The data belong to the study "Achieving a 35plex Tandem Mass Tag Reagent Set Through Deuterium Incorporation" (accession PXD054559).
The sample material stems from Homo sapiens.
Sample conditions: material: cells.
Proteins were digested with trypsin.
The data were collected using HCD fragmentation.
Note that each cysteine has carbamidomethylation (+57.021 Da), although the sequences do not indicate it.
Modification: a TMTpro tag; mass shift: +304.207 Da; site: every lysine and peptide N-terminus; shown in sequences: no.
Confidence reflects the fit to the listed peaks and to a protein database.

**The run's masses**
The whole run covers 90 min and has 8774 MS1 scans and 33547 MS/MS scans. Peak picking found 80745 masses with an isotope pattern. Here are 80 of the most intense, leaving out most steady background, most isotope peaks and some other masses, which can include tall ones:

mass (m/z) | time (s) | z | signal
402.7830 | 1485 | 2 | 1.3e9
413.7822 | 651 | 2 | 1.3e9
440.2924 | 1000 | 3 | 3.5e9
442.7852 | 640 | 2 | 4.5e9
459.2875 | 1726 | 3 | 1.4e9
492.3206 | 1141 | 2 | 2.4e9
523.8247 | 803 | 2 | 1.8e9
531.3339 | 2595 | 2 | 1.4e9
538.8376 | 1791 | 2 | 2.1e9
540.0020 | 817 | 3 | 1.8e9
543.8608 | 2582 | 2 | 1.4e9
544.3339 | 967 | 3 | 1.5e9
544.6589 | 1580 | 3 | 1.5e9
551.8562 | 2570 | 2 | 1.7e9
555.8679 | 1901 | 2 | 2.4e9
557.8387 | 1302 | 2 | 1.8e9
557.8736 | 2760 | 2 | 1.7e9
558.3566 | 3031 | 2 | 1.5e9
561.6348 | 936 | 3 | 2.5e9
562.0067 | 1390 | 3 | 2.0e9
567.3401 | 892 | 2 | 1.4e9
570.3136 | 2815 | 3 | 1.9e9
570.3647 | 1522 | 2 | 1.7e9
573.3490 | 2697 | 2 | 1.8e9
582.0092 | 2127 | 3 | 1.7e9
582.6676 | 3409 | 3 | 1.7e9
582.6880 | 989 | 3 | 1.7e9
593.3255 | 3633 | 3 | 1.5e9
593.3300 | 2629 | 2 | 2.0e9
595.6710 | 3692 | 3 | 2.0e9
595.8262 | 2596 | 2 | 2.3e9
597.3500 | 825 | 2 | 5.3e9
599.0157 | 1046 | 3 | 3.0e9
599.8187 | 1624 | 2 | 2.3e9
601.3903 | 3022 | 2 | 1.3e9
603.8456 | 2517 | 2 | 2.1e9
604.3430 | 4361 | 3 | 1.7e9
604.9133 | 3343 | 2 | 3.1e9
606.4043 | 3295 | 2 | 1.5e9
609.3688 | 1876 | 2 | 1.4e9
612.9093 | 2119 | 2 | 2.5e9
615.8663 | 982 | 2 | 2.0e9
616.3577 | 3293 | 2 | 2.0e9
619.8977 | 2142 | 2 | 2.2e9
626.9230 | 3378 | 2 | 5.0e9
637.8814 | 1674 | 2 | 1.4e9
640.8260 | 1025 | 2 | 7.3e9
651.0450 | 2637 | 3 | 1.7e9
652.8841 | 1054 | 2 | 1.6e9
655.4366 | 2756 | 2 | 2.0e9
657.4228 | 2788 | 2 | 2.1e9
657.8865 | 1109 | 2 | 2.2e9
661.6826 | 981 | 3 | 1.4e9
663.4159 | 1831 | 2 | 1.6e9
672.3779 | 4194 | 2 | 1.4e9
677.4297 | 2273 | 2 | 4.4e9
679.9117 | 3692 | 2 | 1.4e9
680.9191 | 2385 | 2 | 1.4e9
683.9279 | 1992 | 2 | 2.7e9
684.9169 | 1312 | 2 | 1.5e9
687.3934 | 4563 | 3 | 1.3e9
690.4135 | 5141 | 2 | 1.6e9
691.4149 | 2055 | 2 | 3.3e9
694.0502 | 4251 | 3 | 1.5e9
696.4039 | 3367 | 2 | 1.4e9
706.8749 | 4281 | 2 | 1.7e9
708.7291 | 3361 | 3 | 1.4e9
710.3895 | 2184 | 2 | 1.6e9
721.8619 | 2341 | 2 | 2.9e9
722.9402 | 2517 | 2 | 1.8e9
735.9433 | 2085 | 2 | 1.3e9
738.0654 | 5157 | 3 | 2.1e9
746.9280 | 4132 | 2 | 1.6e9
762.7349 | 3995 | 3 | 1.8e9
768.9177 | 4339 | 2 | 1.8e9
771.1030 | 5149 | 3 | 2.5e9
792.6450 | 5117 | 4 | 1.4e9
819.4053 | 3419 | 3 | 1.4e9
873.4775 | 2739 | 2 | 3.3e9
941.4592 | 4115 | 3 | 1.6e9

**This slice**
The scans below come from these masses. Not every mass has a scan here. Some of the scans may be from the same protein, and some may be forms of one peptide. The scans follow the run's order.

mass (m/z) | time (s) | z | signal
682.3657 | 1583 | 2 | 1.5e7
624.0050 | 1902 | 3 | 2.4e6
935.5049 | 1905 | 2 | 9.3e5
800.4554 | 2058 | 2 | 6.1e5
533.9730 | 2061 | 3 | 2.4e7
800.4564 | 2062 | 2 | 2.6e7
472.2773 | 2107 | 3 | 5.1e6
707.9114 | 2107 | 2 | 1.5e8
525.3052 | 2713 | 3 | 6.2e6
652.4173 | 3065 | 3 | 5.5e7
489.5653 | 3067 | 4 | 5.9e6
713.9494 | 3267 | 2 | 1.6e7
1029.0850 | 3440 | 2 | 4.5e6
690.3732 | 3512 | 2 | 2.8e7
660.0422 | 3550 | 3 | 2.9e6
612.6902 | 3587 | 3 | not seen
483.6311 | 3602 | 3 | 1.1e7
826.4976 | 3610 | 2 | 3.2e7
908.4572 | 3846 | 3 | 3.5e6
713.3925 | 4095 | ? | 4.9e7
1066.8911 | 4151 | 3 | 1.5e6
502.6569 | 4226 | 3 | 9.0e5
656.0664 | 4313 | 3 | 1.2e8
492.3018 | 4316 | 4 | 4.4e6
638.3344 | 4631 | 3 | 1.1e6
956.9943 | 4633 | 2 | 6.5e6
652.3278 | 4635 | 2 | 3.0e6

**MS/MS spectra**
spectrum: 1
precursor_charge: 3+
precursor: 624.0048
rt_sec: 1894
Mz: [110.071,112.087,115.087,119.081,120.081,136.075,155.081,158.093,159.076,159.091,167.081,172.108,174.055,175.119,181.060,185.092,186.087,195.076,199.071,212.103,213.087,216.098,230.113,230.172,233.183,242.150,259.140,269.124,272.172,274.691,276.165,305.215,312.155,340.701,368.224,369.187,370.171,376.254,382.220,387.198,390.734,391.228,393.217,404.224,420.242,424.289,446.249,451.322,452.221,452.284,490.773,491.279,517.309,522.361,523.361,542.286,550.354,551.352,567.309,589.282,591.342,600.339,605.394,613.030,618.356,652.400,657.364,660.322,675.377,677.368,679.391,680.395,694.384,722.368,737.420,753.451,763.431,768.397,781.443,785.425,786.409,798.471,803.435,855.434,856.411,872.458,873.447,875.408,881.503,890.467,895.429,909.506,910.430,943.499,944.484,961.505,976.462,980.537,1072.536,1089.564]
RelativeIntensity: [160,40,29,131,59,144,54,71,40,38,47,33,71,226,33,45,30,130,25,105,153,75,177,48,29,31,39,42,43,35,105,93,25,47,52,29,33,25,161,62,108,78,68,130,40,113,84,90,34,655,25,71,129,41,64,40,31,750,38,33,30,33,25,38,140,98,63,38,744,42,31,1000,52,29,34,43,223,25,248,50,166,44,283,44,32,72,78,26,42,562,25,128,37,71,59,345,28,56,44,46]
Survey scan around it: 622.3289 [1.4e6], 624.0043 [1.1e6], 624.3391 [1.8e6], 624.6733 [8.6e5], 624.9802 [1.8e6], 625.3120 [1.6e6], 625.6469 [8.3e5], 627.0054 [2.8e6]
Ion assignments: [(112.09, "immonium R-NH3"), (120.08, "immonium F"), (158.09, "y1-NH3"), (159.08, "int AS"), (175.12, "y1"), (186.09, "int QG"), (212.10, "int TQ-H2O"), (216.10, "int SQ"), (230.11, "int TQ"), (242.15, "int LQ"), (259.14, "y2-NH3"), (276.17, "y2"), (305.22, "whole tag"), (387.20, "y3-NH3"), (393.22, "y7-H2O²⁺"), (404.22, "y3"), (424.29, "a1"), (452.28, "b1"), (517.31, "y4"), (523.36, "a2"), (551.35, "b2"), (618.36, "y5"), (652.40, "a3"), (657.36, "y6-H2O"), (675.38, "y6"), (680.40, "b3"), (753.45, "a4"), (763.43, "b4-H2O"), (781.44, "b4"), (785.43, "y7-H2O"), (786.41, "y7-NH3"), (803.44, "y7"), (872.46, "y8-H2O"), (873.45, "y8-NH3"), (881.50, "a5"), (890.47, "y8"), (909.51, "b5"), (943.50, "y9-H2O"), (944.48, "y9-NH3"), (961.51, "y9"), (980.54, "b6"), (1072.54, "y10-NH3"), (1089.56, "y10")]
Interpretation: FVETQASQGTLQTR
Match confidence: almost certain, 99%
Source protein: DNA-dependent protein kinase catalytic subunit (PRKDC, P78527)

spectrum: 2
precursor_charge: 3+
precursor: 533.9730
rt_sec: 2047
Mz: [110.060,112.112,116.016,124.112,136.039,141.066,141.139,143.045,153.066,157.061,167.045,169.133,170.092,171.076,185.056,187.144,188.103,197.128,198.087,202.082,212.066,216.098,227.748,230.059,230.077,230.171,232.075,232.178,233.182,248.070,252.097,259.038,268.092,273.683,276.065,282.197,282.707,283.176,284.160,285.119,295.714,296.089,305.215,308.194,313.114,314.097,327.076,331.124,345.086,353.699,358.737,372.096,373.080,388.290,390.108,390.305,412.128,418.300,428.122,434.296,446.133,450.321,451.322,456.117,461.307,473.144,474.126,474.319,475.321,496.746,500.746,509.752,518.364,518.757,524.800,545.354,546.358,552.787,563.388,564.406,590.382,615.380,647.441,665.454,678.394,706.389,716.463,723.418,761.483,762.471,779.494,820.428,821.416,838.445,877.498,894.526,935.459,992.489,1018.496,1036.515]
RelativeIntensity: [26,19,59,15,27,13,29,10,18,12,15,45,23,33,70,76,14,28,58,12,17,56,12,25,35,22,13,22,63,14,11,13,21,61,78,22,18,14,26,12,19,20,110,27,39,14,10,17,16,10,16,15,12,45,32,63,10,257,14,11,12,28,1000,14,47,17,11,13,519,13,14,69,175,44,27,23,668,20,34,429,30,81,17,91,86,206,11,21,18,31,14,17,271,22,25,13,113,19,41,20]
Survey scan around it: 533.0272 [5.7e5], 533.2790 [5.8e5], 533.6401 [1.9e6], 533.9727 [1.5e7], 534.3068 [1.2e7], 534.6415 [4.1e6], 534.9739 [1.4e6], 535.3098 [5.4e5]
Ion assignments: [(188.10, "int NT-CO"), (198.09, "int NT-H2O"), (202.08, "int N[+0.9840]N-CO"), (216.10, "int NT"), (230.08, "int N[+0.9840]N"), (232.08, "int AC"), (248.07, "int CN[+0.9840]-CO"), (276.07, "int CN[+0.9840]"), (282.71, "y2²⁺"), (305.22, "whole tag"), (313.11, "int N[+0.9840]NT-H2O"), (331.12, "int N[+0.9840]NT"), (390.11, "int CN[+0.9840]N"), (390.31, "a1"), (418.30, "b1"), (434.30, "y1-NH3"), (451.32, "y1"), (475.32, "b2"), (518.36, "a3"), (546.36, "b3"), (564.41, "y2"), (647.44, "y3-H2O"), (665.45, "y3"), (678.39, "a4"), (706.39, "b4"), (761.48, "y4-H2O"), (762.47, "y4-NH3"), (779.49, "y4"), (821.42, "b5"), (877.50, "y5-NH3"), (894.53, "y5"), (935.46, "b6"), (1018.50, "b7-H2O"), (1036.52, "b7")]
Interpretation: LGACN[+0.9840]NTLK
Match confidence: almost certain, 98%
Source protein: Antithrombin-III (SERPINC1, P41361, Bos taurus), a common contaminant

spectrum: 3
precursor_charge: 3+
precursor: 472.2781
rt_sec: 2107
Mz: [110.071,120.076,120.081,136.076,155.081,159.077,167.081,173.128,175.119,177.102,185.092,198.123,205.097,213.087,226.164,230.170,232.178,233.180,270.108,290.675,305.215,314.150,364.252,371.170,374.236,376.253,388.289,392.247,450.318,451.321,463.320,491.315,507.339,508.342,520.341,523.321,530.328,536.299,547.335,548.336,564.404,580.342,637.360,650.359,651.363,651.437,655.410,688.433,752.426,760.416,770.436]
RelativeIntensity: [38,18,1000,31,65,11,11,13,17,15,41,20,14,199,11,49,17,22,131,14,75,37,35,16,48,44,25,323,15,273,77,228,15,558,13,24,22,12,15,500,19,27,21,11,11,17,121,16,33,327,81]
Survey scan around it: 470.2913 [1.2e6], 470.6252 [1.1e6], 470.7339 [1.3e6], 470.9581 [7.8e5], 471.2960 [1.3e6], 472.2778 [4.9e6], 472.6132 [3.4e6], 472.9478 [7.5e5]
Ion assignments: [(120.08, "immonium F"), (155.08, "int GP"), (177.10, "int FG-CO"), (185.09, "int PD-CO"), (205.10, "int FG"), (213.09, "int PD"), (226.16, "y1²⁺"), (270.11, "int GPD"), (305.22, "whole tag"), (364.25, "a1"), (392.25, "b1"), (451.32, "y1"), (463.32, "a2"), (491.32, "b2"), (508.34, "y2"), (520.34, "a3"), (530.33, "b3-H2O"), (548.34, "b3"), (655.41, "y3"), (752.43, "y4-H2O"), (760.42, "b5"), (770.44, "y4")]
Interpretation: SVGPDFGK
Match confidence: almost certain, 99%
Source protein: DNA-dependent protein kinase catalytic subunit (PRKDC, P78527)

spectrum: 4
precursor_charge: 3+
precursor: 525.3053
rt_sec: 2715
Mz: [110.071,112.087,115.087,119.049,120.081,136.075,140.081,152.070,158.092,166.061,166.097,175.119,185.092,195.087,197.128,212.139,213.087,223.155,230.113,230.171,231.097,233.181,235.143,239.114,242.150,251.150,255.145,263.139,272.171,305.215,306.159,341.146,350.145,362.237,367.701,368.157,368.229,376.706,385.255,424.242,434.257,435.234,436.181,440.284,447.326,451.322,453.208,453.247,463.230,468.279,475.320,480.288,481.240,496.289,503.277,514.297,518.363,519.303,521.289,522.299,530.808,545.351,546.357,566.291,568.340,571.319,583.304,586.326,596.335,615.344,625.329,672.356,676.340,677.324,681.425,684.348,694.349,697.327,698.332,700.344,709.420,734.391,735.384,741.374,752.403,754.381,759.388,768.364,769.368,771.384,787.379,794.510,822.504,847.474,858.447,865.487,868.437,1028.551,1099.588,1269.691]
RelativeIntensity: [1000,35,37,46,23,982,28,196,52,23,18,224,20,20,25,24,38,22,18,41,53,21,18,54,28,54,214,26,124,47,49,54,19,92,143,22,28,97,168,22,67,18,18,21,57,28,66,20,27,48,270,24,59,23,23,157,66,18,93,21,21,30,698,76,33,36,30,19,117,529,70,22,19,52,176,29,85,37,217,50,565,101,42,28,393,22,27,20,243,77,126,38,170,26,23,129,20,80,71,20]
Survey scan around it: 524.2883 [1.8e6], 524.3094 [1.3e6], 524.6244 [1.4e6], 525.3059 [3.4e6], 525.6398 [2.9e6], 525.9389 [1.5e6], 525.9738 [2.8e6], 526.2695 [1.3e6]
Ion assignments: [(110.07, "immonium H"), (112.09, "immonium R-NH3"), (136.08, "immonium Y"), (158.09, "y1-NH3"), (175.12, "y1"), (213.09, "int TE-H2O"), (223.16, "int LH-CO"), (231.10, "int TE"), (239.11, "int HT"), (251.15, "int LH"), (255.15, "y2-NH3"), (272.17, "y2"), (305.22, "whole tag"), (350.15, "int HTE-H2O"), (362.24, "b1"), (367.70, "y6-H2O²⁺"), (368.16, "int HTE"), (368.23, "y3-NH3"), (376.71, "y6²⁺"), (385.26, "y3"), (424.24, "y7-H2O²⁺"), (447.33, "a2"), (475.32, "b2"), (480.29, "b6²⁺"), (481.24, "int LHTE"), (496.29, "y4-H2O"), (514.30, "y4"), (518.36, "a3"), (519.30, "p-H2O³⁺"), (530.81, "b7²⁺"), (546.36, "b3"), (586.33, "b8-H2O²⁺"), (615.34, "y5"), (681.43, "a4"), (709.42, "b4"), (734.39, "y6-H2O"), (735.38, "y6-NH3"), (752.40, "y6"), (794.51, "a5"), (822.50, "b5"), (847.47, "y7-H2O"), (865.49, "y7"), (1028.55, "y8"), (1099.59, "y9")]
Interpretation: GLAYLHTELPR
Match confidence: almost certain, 99%
Source protein: Bone morphogenetic protein receptor type-2 (BMPR2, Q13873)

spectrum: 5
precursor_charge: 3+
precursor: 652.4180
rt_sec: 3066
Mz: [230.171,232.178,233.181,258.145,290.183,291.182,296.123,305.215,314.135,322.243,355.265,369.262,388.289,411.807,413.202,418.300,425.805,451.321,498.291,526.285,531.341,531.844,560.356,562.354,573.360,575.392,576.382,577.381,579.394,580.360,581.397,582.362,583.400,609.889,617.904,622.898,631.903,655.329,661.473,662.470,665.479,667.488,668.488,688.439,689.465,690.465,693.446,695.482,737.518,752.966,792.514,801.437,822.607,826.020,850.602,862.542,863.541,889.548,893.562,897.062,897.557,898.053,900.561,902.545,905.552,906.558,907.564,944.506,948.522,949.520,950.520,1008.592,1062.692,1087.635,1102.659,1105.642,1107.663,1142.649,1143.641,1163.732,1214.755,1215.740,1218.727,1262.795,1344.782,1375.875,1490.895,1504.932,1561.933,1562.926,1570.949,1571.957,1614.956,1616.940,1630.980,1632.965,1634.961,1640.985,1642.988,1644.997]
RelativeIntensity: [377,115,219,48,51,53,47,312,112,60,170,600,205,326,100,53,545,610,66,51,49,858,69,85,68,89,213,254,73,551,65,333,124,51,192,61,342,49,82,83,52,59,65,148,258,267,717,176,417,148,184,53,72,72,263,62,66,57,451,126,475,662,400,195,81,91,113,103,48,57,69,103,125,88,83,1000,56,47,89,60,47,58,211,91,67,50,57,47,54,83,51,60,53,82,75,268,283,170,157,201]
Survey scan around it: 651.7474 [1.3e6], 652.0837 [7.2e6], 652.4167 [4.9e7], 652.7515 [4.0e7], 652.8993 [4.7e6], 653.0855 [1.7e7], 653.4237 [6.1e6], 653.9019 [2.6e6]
Ion assignments: [(296.12, "int PDT-H2O"), (305.22, "whole tag"), (314.14, "int PDT"), (369.26, "b1²⁺"), (413.20, "int PDTV"), (425.81, "b2²⁺"), (451.32, "y1"), (526.29, "int PDTVL"), (531.84, "b4²⁺"), (562.35, "y2-H2O"), (573.36, "b5-H2O²⁺"), (580.36, "y2"), (582.36, "b5²⁺"), (622.90, "b6-H2O²⁺"), (631.90, "b6²⁺"), (655.33, "int PDTVLE"), (688.44, "b7²⁺"), (693.45, "y3"), (737.52, "b1"), (752.97, "b8²⁺"), (792.51, "y4"), (822.61, "a2"), (850.60, "b2"), (893.56, "y5"), (1008.59, "y6"), (1062.69, "b4"), (1087.64, "y7-H2O"), (1105.64, "y7"), (1163.73, "b5"), (1218.73, "y8"), (1262.80, "b6"), (1375.88, "b7"), (1504.93, "b8")]
Interpretation: KIPDTVLEK
Match confidence: almost certain, 99%
Source protein: DNA-dependent protein kinase catalytic subunit (PRKDC, P78527)

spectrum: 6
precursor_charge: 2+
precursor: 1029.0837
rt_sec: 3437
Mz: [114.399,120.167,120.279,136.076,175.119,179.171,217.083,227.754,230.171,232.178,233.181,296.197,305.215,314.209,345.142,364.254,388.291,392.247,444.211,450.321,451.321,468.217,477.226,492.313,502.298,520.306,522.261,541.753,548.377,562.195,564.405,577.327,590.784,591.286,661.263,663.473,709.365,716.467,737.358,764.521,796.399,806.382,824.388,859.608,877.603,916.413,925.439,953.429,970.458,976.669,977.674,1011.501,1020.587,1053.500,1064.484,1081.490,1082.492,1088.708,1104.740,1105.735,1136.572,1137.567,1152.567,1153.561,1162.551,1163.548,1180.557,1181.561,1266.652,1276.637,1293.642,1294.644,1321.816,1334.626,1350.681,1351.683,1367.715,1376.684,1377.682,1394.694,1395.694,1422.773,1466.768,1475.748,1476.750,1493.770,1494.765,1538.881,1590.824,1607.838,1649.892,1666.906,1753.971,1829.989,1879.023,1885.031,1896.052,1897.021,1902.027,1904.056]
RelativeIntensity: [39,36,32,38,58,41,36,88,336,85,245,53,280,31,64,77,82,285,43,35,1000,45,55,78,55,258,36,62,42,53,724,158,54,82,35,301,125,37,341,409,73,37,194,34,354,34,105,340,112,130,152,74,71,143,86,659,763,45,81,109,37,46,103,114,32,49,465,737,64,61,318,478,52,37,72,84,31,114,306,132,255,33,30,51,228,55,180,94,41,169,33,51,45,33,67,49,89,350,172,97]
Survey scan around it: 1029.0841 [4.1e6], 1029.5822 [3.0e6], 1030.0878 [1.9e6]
Ion assignments: [(217.08, "int SE"), (296.20, "int VLT-H2O"), (305.22, "whole tag"), (314.21, "int VLT"), (345.14, "int SEQ"), (364.25, "a1"), (392.25, "b1"), (444.21, "int SEQV"), (451.32, "y1"), (492.31, "a2"), (502.30, "b2-H2O"), (520.31, "b2"), (564.41, "y2"), (577.33, "b3"), (663.47, "y3"), (709.37, "a4"), (737.36, "b4"), (764.52, "y4"), (796.40, "a5"), (806.38, "b5-H2O"), (824.39, "b5"), (877.60, "y5"), (925.44, "a6"), (953.43, "b6"), (976.67, "y6"), (977.67, "y6 isotope"), (1053.50, "a7"), (1081.49, "b7"), (1082.49, "b7 isotope"), (1104.74, "y7"), (1105.74, "y7 isotope"), (1152.57, "a8"), (1153.56, "a8 isotope"), (1162.55, "b8-H2O"), (1180.56, "b8"), (1293.64, "b9"), (1294.64, "b9 isotope"), (1376.68, "b10-H2O"), (1394.69, "b10"), (1475.75, "b11-H2O"), (1476.75, "b11-NH3"), (1493.77, "b11")]
Interpretation: SQGCSEQVLTVLK
Match confidence: almost certain, 99%
Source protein: DNA-dependent protein kinase catalytic subunit (PRKDC, P78527)

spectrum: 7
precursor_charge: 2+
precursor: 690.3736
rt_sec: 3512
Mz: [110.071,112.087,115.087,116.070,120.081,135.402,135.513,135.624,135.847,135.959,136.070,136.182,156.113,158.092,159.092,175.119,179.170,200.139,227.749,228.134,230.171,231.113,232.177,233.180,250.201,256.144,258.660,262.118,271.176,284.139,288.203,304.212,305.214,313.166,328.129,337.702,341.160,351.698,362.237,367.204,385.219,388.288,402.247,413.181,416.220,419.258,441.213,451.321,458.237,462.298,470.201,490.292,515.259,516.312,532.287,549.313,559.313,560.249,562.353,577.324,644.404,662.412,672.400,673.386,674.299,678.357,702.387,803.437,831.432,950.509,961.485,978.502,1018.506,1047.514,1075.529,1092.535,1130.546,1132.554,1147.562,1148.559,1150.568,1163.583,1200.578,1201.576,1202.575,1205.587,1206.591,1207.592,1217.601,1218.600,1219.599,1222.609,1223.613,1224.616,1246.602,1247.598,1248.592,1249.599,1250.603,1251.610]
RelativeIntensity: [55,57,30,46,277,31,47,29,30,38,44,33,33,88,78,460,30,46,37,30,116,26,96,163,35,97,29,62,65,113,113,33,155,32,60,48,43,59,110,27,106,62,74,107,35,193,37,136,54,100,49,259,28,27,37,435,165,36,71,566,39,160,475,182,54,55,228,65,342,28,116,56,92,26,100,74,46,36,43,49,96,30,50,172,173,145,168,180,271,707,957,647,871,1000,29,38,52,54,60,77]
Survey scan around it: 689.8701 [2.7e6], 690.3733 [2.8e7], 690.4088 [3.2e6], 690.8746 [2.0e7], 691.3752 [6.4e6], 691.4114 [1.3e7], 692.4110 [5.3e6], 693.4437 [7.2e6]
Ion assignments: [(112.09, "immonium R-NH3"), (120.08, "immonium F"), (158.09, "y1-NH3"), (159.09, "immonium W"), (175.12, "y1"), (271.18, "y2-NH3"), (288.20, "y2"), (305.21, "whole tag"), (341.16, "int GPW"), (362.24, "b1"), (385.22, "y3-NH3"), (402.25, "y3"), (413.18, "int PWE"), (419.26, "b2"), (470.20, "int GPWE"), (516.31, "b3"), (532.29, "y4-NH3"), (549.31, "y4"), (560.25, "int PWEF"), (678.36, "y5"), (702.39, "b4"), (803.44, "a5"), (831.43, "b5"), (950.51, "a6"), (961.49, "y7"), (978.50, "b6"), (1018.51, "y8"), (1075.53, "b7-NH3"), (1092.54, "b7")]
Interpretation: GGPWEFNLR
Match confidence: almost certain, 99%
Source protein: Midasin (MDN1, Q9NU22)

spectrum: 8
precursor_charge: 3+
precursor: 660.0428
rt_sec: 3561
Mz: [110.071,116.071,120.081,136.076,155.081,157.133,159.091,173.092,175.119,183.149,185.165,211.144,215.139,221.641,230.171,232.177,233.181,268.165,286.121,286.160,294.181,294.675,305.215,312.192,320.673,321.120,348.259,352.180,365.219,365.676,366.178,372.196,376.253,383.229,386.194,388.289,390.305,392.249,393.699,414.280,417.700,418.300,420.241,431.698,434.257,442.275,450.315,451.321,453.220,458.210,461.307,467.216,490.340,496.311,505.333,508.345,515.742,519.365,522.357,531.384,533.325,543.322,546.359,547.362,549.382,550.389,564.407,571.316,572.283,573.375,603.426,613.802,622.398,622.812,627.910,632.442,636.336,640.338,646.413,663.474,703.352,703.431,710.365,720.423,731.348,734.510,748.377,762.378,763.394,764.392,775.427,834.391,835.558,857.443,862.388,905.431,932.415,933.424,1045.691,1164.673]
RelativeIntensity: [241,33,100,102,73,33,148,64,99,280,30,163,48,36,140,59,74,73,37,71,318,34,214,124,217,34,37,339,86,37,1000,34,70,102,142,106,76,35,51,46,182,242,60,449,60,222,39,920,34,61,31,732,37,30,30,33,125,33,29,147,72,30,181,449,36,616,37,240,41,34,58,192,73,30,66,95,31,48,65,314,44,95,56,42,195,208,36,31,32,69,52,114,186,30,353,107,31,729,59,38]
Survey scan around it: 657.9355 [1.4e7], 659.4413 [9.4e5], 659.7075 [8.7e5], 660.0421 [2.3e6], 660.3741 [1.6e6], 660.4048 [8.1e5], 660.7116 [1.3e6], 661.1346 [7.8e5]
Ion assignments: [(110.07, "immonium H"), (155.08, "int TA-H2O"), (173.09, "int TA"), (183.15, "int PL-CO"), (211.14, "int PL"), (215.14, "int LT"), (221.64, "b1²⁺"), (286.16, "b2²⁺"), (294.18, "int PLT-H2O"), (305.22, "whole tag"), (312.19, "int PLT"), (366.18, "b3²⁺"), (383.23, "int APLT"), (414.28, "a1"), (431.70, "b4²⁺"), (442.28, "b1"), (451.32, "y1"), (458.21, "b5-H2O²⁺"), (467.22, "b5²⁺"), (496.31, "int PLTAL"), (515.74, "b6²⁺"), (543.32, "a2"), (550.39, "y2"), (571.32, "b2"), (572.28, "b7²⁺"), (613.80, "b8-H2O²⁺"), (622.81, "b8²⁺"), (663.47, "y3"), (703.35, "a3"), (731.35, "b3"), (734.51, "y4"), (834.39, "a4"), (835.56, "y5"), (862.39, "b4"), (905.43, "a5"), (933.42, "b5"), (1045.69, "y7")]
Interpretation: HECMAPLTALVK
Match confidence: almost certain, 99%
Source protein: DNA-dependent protein kinase catalytic subunit (PRKDC, P78527)

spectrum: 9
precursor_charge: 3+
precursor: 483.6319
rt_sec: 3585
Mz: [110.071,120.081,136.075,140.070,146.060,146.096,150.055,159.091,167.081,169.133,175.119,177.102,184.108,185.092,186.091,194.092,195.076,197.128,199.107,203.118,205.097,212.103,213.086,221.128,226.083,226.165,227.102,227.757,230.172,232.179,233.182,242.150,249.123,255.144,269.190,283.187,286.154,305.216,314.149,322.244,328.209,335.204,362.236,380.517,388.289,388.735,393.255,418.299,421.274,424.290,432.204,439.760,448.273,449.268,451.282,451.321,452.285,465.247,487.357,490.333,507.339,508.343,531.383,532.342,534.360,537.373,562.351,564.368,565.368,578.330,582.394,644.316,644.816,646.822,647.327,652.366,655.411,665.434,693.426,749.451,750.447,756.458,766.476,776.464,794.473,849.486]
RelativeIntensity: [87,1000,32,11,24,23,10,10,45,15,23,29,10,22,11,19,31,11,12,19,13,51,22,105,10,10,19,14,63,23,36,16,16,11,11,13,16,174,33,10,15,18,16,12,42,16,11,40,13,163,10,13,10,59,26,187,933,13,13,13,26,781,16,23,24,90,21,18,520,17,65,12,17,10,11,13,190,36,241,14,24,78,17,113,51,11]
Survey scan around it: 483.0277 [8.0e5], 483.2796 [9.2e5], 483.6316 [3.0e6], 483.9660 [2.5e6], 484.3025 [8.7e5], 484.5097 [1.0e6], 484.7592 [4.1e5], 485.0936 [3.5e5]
Ion assignments: [(120.08, "immonium F"), (177.10, "int FG-CO"), (205.10, "int FG"), (221.13, "int TF-CO"), (226.17, "y1²⁺"), (242.15, "int IQ"), (249.12, "int TF"), (305.22, "whole tag"), (328.21, "y3²⁺"), (424.29, "a1"), (451.32, "y1"), (452.29, "b1"), (490.33, "y2-H2O"), (508.34, "y2"), (537.37, "a2"), (565.37, "b2"), (655.41, "y3"), (665.43, "a3"), (693.43, "b3"), (756.46, "y4"), (766.48, "a4"), (776.46, "b4-H2O"), (794.47, "b4")]
Interpretation: FIQTFGK
Match confidence: almost certain, 99%
Source protein: DNA-dependent protein kinase catalytic subunit (PRKDC, P78527)

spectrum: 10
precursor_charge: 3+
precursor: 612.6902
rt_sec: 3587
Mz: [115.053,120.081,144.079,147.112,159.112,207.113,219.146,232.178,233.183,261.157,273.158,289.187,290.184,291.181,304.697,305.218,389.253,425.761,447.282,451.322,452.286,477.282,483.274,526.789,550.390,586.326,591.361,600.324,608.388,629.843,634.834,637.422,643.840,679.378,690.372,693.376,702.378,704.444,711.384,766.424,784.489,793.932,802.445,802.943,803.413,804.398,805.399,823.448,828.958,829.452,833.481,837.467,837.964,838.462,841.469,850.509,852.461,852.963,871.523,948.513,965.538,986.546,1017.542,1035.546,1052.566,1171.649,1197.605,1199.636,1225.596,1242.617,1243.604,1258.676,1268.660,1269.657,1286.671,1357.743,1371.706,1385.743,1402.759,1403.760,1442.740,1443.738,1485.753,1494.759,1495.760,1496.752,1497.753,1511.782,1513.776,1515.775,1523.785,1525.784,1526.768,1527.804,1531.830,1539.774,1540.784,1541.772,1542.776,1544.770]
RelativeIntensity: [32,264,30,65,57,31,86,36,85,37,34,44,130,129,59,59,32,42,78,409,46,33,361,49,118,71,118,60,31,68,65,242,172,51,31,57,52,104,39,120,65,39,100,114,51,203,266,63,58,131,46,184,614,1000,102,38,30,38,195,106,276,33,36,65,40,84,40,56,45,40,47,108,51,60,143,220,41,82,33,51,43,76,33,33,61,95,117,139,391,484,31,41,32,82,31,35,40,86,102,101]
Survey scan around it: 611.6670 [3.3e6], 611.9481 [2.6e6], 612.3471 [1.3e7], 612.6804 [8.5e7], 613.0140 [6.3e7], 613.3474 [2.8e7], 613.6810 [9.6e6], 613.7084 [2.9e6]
Ion assignments: [(120.08, "immonium F"), (304.70, "b2²⁺"), (305.22, "whole tag"), (425.76, "b4²⁺"), (451.32, "y1"), (452.29, "b1"), (483.27, "b5²⁺"), (526.79, "b6²⁺"), (550.39, "y2"), (591.36, "b2-NH3"), (600.32, "b7²⁺"), (608.39, "b2"), (634.83, "b8-H2O²⁺"), (637.42, "y3"), (643.84, "b8²⁺"), (693.38, "b9²⁺"), (704.44, "b3-NH3"), (784.49, "y4"), (833.48, "b4-NH3"), (850.51, "b4"), (871.52, "y5"), (948.51, "b5-NH3"), (965.54, "b5"), (986.55, "y6"), (1035.55, "b6-NH3"), (1052.57, "b6"), (1171.65, "a7"), (1199.64, "b7"), (1258.68, "a8"), (1268.66, "b8-H2O"), (1269.66, "b8-NH3"), (1286.67, "b8"), (1357.74, "a9"), (1385.74, "b9")]
Interpretation: FRIEDSFSVK
Match confidence: almost certain, 99%
Source protein: Antithrombin-III (SERPINC1, P41361, Bos taurus), a common contaminant

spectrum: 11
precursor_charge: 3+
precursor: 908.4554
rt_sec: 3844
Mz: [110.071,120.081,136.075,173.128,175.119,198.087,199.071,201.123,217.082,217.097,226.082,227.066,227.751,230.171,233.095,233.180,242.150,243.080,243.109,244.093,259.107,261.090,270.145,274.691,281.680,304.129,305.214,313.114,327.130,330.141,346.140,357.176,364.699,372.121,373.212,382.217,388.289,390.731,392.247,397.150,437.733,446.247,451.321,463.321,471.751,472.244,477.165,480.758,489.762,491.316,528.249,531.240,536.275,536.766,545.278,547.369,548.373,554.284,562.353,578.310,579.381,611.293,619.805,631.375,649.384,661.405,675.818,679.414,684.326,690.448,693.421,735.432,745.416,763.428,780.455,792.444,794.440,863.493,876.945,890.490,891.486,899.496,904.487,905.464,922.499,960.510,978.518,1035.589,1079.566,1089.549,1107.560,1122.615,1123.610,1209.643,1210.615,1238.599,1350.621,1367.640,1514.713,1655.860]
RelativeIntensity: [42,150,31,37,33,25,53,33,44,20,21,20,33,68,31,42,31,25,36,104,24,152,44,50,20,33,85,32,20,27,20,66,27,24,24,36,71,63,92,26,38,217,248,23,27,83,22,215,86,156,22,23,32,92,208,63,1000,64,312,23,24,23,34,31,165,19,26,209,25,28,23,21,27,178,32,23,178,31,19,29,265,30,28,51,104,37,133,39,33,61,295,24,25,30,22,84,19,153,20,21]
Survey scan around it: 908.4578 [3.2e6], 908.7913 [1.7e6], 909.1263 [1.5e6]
Ion assignments: [(120.08, "immonium F"), (173.13, "int SL-CO"), (199.07, "int SE-H2O"), (201.12, "int SL"), (217.08, "int SE"), (233.10, "int EM-CO"), (242.15, "int LQ"), (243.08, "int EM-H2O"), (243.11, "int NQ"), (244.09, "int QD"), (261.09, "int EM"), (274.69, "y2²⁺"), (305.21, "whole tag"), (330.14, "int SNQ"), (357.18, "int LQD"), (392.25, "b1"), (451.32, "y1"), (463.32, "a2"), (477.17, "int SEME"), (491.32, "b2"), (548.37, "y2"), (562.35, "b3"), (631.38, "b4-H2O"), (649.38, "b4"), (661.41, "y3-H2O"), (679.41, "y3"), (735.43, "a5"), (745.42, "b5-H2O"), (763.43, "b5"), (794.44, "y4"), (863.49, "a6"), (891.49, "b6"), (904.49, "y5-H2O"), (905.46, "y5-NH3"), (922.50, "y5"), (960.51, "b7-H2O"), (978.52, "b7"), (1035.59, "y6"), (1079.57, "a8"), (1089.55, "b8-H2O"), (1107.56, "b8"), (1122.62, "y7"), (1123.61, "y7 isotope"), (1209.64, "y8"), (1210.62, "a9"), (1238.60, "b9"), (1350.62, "b10-NH3"), (1367.64, "b10"), (1514.71, "b11")]
Interpretation: SVASNQSEMEFSSLQDMPK
Match confidence: almost certain, 99%
Source protein: Cell cycle and apoptosis regulator protein 2 (CCAR2, Q8N163)

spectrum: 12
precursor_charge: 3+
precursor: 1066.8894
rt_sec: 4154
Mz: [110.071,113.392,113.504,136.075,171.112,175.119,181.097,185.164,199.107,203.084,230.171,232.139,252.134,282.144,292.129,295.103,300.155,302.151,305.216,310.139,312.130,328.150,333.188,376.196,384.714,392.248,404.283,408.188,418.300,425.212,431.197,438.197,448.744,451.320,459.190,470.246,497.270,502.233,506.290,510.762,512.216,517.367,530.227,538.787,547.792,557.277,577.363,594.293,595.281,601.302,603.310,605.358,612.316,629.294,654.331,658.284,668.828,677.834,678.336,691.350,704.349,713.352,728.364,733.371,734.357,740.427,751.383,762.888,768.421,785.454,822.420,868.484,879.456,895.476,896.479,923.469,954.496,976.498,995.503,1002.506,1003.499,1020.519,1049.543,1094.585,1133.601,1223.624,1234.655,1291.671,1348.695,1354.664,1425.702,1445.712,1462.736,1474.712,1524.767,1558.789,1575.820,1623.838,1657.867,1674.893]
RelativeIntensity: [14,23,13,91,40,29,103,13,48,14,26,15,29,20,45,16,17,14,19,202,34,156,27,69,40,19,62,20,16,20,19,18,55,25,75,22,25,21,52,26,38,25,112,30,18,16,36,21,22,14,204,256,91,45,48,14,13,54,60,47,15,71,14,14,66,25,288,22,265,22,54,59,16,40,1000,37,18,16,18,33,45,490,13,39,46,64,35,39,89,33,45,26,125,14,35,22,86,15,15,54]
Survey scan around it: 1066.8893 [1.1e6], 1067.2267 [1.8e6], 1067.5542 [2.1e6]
Ion assignments: [(110.07, "immonium H"), (136.08, "immonium Y"), (171.11, "int AV"), (175.12, "y1"), (181.10, "int PT-H2O"), (199.11, "int PT"), (203.08, "int MA"), (232.14, "y2"), (282.14, "int PPS"), (292.13, "int YQ"), (302.15, "int MAV"), (305.22, "whole tag"), (310.14, "int PTE-H2O"), (328.15, "int PTE"), (333.19, "y3"), (376.20, "y7²⁺"), (392.25, "b1"), (431.20, "int EMAV"), (459.19, "int PTEM"), (470.25, "y4"), (506.29, "b2"), (510.76, "y10²⁺"), (530.23, "int PTEMA"), (557.28, "y5"), (577.36, "a3"), (605.36, "b3"), (629.29, "int PTEMAV"), (654.33, "y6"), (733.37, "y7-H2O"), (734.36, "y7-NH3"), (740.43, "a4"), (751.38, "y7"), (768.42, "b4"), (822.42, "y8"), (868.48, "a5"), (879.46, "b5-NH3"), (896.48, "b5"), (923.47, "y9"), (976.50, "b6-NH3"), (1002.51, "y10-H2O"), (1003.50, "y10-NH3"), (1020.52, "y10"), (1094.59, "b7"), (1133.60, "y11"), (1223.62, "b8"), (1234.66, "y12"), (1291.67, "y13"), (1348.70, "y14"), (1354.66, "b9"), (1425.70, "b10"), (1445.71, "y15-NH3"), (1462.74, "y15"), (1524.77, "b11"), (1558.79, "y16-NH3"), (1575.82, "y16"), (1623.84, "b12"), (1657.87, "y17-NH3"), (1674.89, "y17")]
Interpretation: SNVYQPTEMAVVLNGGTIPTAPPSHTGR
Match confidence: almost certain, 99%
Source protein: G-protein coupled receptor family C group 5 member B (GPRC5B, Q9NZH0)

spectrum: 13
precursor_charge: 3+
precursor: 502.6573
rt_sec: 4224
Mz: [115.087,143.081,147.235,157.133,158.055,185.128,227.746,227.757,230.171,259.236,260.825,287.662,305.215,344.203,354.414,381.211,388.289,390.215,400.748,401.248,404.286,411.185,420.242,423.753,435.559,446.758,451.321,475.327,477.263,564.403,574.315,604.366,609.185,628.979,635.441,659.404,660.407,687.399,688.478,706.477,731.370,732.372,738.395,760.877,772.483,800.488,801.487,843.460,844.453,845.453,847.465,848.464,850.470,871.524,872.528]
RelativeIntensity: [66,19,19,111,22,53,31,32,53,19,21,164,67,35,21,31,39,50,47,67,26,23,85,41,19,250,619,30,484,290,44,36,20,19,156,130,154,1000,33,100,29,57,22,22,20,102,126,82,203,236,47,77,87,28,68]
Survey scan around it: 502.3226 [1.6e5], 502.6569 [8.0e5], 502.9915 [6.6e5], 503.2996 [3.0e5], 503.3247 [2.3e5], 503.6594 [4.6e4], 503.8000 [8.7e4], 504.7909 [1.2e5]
Ion assignments: [(115.09, "int AA-CO"), (143.08, "int AA"), (157.13, "int LA-CO"), (185.13, "int LA"), (305.22, "whole tag"), (420.24, "b1"), (451.32, "y1"), (477.26, "b2"), (564.40, "y2"), (574.32, "b3"), (635.44, "y3"), (659.40, "a4"), (687.40, "b4"), (706.48, "y4"), (800.49, "b5"), (871.52, "b6")]
Interpretation: DGPLLAALK
Match confidence: almost certain, 99%
Source protein: Midasin (MDN1, Q9NU22)

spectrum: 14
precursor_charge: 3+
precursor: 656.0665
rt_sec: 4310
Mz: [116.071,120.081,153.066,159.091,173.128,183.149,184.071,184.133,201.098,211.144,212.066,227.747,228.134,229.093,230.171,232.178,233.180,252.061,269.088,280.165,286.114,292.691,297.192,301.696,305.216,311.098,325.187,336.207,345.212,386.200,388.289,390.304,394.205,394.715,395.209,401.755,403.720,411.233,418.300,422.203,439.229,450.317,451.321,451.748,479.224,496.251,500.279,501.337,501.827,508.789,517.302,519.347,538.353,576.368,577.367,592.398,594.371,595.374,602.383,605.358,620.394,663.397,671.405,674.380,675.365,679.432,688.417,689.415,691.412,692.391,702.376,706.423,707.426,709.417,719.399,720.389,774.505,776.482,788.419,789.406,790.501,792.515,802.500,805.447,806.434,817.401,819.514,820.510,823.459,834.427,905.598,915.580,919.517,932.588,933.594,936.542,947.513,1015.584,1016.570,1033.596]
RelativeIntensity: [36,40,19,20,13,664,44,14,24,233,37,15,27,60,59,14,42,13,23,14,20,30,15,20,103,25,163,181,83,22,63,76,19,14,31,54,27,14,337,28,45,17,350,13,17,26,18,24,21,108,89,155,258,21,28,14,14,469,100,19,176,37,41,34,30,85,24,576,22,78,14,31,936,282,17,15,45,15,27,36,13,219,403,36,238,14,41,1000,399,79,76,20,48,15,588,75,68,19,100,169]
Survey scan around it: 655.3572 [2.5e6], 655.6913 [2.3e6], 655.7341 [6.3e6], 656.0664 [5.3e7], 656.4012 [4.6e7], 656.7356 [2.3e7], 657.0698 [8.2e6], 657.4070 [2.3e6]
Ion assignments: [(183.15, "int LP-CO"), (201.10, "int NN-CO"), (211.14, "int LP"), (228.13, "int IN"), (229.09, "int NN"), (286.11, "int NNG"), (305.22, "whole tag"), (325.19, "int PIN"), (390.30, "a1"), (403.72, "y5-NH3²⁺"), (418.30, "b1"), (439.23, "int PINN"), (451.32, "y1"), (496.25, "int PINNG"), (501.34, "b2-H2O"), (508.79, "y7-NH3²⁺"), (517.30, "y7²⁺"), (519.35, "b2"), (538.35, "y2"), (577.37, "y3-H2O"), (592.40, "a3"), (595.37, "y3"), (602.38, "b3-H2O"), (620.39, "b3"), (679.43, "a4"), (689.42, "b4-H2O"), (691.41, "y4-H2O"), (692.39, "y4-NH3"), (707.43, "b4"), (709.42, "y4"), (792.52, "a5"), (802.50, "b5-H2O"), (805.45, "y5-H2O"), (806.43, "y5-NH3"), (820.51, "b5"), (823.46, "y5"), (905.60, "a6"), (915.58, "b6-H2O"), (919.52, "y6-NH3"), (933.59, "b6"), (936.54, "y6"), (1015.58, "y7-H2O"), (1016.57, "y7-NH3"), (1033.60, "y7")]
Interpretation: ITTSLLPINNGSK
Match confidence: almost certain, 99%
Source protein: Sorting nexin-1 (SNX1, Q13596)

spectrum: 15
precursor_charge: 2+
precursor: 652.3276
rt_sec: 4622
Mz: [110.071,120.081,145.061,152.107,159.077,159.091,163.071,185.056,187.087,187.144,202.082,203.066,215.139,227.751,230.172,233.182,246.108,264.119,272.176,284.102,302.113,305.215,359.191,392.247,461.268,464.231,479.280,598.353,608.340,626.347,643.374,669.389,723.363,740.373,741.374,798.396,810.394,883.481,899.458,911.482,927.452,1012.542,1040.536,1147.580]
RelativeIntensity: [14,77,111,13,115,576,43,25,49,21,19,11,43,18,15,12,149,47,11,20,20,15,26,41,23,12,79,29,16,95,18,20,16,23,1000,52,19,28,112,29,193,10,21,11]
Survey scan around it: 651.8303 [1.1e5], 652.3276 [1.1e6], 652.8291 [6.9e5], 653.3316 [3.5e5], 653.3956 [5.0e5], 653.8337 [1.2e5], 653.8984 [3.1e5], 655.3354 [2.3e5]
Ion assignments: [(120.08, "immonium F"), (145.06, "y2-H2O"), (159.08, "int TG"), (159.09, "immonium W"), (163.07, "y2"), (187.14, "int LT-CO"), (215.14, "int LT"), (246.11, "y3-H2O"), (264.12, "y3"), (302.11, "int DW"), (305.22, "whole tag"), (359.19, "y4-H2O"), (392.25, "b1"), (461.27, "b2-H2O"), (479.28, "b2"), (598.35, "a3"), (608.34, "b3-H2O"), (626.35, "b3"), (723.36, "b4-H2O"), (741.37, "b4"), (899.46, "a5"), (927.45, "b5"), (1012.54, "a6"), (1040.54, "b6")]
Interpretation: SSFDWLTGS
Match confidence: almost certain, 99%
Source protein: DNA-dependent protein kinase catalytic subunit (PRKDC, P78527)

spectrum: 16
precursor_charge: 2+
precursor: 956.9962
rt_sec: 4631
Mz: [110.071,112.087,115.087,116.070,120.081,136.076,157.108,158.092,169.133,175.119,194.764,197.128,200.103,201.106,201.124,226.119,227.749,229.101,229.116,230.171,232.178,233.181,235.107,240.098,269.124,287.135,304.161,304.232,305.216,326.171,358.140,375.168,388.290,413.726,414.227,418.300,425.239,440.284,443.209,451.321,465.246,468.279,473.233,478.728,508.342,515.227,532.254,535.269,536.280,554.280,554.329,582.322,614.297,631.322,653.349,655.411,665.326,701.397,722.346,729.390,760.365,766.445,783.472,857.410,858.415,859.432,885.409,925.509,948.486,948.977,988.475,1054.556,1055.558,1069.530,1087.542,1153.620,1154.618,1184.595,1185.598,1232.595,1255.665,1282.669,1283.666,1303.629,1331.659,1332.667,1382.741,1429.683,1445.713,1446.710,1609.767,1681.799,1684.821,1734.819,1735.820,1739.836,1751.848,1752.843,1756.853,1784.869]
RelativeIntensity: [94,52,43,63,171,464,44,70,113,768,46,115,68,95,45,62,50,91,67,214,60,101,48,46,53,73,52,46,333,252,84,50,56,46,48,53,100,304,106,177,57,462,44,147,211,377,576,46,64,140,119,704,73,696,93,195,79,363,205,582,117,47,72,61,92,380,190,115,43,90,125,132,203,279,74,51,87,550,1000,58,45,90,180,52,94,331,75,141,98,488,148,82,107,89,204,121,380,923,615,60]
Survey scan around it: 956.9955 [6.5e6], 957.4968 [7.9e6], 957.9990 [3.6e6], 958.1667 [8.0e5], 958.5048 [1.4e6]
Ion assignments: [(112.09, "immonium R-NH3"), (120.08, "immonium F"), (136.08, "immonium Y"), (157.11, "y1-H2O"), (158.09, "y1-NH3"), (169.13, "int PV-CO"), (175.12, "y1"), (197.13, "int PV"), (201.11, "int PM-CO"), (201.12, "int VE-CO"), (229.10, "int PM"), (229.12, "int VE"), (287.14, "y2-NH3"), (304.16, "y2"), (305.22, "whole tag"), (326.17, "int PVE"), (358.14, "int PME"), (425.24, "int PVEV"), (440.28, "a1"), (468.28, "b1"), (515.23, "y4-NH3"), (532.25, "y4"), (535.27, "y9-H2O²⁺"), (554.28, "int PVEVE"), (554.33, "a2"), (582.32, "b2"), (614.30, "y5-NH3"), (631.32, "y5"), (653.35, "int PVEVEV"), (701.40, "a3"), (729.39, "b3"), (760.37, "y6"), (859.43, "y7"), (925.51, "b5"), (948.49, "p-NH3²⁺"), (988.48, "y8"), (1054.56, "b6"), (1069.53, "y9-H2O"), (1087.54, "y9"), (1153.62, "b7"), (1184.60, "y10"), (1282.67, "b8"), (1331.66, "y11"), (1445.71, "y12")]
Interpretation: YNFPVEVEVPMER
Match confidence: almost certain, 99%
Source protein: DNA-dependent protein kinase catalytic subunit (PRKDC, P78527)

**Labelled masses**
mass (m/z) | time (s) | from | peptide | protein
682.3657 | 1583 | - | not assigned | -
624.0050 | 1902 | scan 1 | FVETQASQGTLQTR | PRKDC
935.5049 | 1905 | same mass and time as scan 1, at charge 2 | FVETQASQGTLQTR | PRKDC
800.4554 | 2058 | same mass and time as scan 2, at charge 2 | LGACN[+0.9840]NTLK | SERPINC1 of Bos taurus, a contaminant
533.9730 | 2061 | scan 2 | LGACN[+0.9840]NTLK | SERPINC1 of Bos taurus, a contaminant
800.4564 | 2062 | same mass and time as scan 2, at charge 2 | LGACN[+0.9840]NTLK | SERPINC1 of Bos taurus, a contaminant
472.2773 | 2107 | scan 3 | SVGPDFGK | PRKDC
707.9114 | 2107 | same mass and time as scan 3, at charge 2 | SVGPDFGK | PRKDC
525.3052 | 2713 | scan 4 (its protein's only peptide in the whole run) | GLAYLHTELPR | BMPR2 (rests on one peptide)
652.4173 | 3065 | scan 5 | KIPDTVLEK | PRKDC
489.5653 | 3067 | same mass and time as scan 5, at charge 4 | KIPDTVLEK | PRKDC
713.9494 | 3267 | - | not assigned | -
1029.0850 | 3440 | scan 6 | SQGCSEQVLTVLK | PRKDC
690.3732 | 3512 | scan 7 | GGPWEFNLR | MDN1
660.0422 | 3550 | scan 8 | HECMAPLTALVK | PRKDC
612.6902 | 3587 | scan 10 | FRIEDSFSVK | SERPINC1 of Bos taurus, a contaminant
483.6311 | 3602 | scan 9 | FIQTFGK | PRKDC
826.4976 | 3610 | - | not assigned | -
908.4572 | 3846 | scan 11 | SVASNQSEMEFSSLQDMPK | CCAR2
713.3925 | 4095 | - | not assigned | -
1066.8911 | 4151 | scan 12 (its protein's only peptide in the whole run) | SNVYQPTEMAVVLNGGTIPTAPPSHTGR | GPRC5B (rests on one peptide)
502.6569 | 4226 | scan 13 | DGPLLAALK | MDN1
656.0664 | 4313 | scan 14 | ITTSLLPINNGSK | SNX1
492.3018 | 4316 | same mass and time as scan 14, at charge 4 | ITTSLLPINNGSK | SNX1
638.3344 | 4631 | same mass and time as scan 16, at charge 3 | YNFPVEVEVPMER | PRKDC
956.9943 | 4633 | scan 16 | YNFPVEVEVPMER | PRKDC
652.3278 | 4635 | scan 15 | SSFDWLTGS | PRKDC

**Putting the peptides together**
- Scans 1, 3, 5, 6, 8, 9, 15 and 16: 8 peptides of DNA-dependent protein kinase catalytic subunit (PRKDC, P78527). These scans cover residues 165-173, 1988-2000, 2091-2102, 2606-2619, 2654-2662, 2695-2702, 3290-3302 and 3632-3638 of its 4128 residues.
- Scans 2 and 10: 2 peptides of Antithrombin-III (SERPINC1, P41361, Bos taurus), a common contaminant. These scans cover residues 125-133 and 356-365 of its 465 residues.
- Scans 7 and 13: 2 peptides of Midasin (MDN1, Q9NU22). These scans cover residues 1807-1815 and 1941-1949 of its 5596 residues.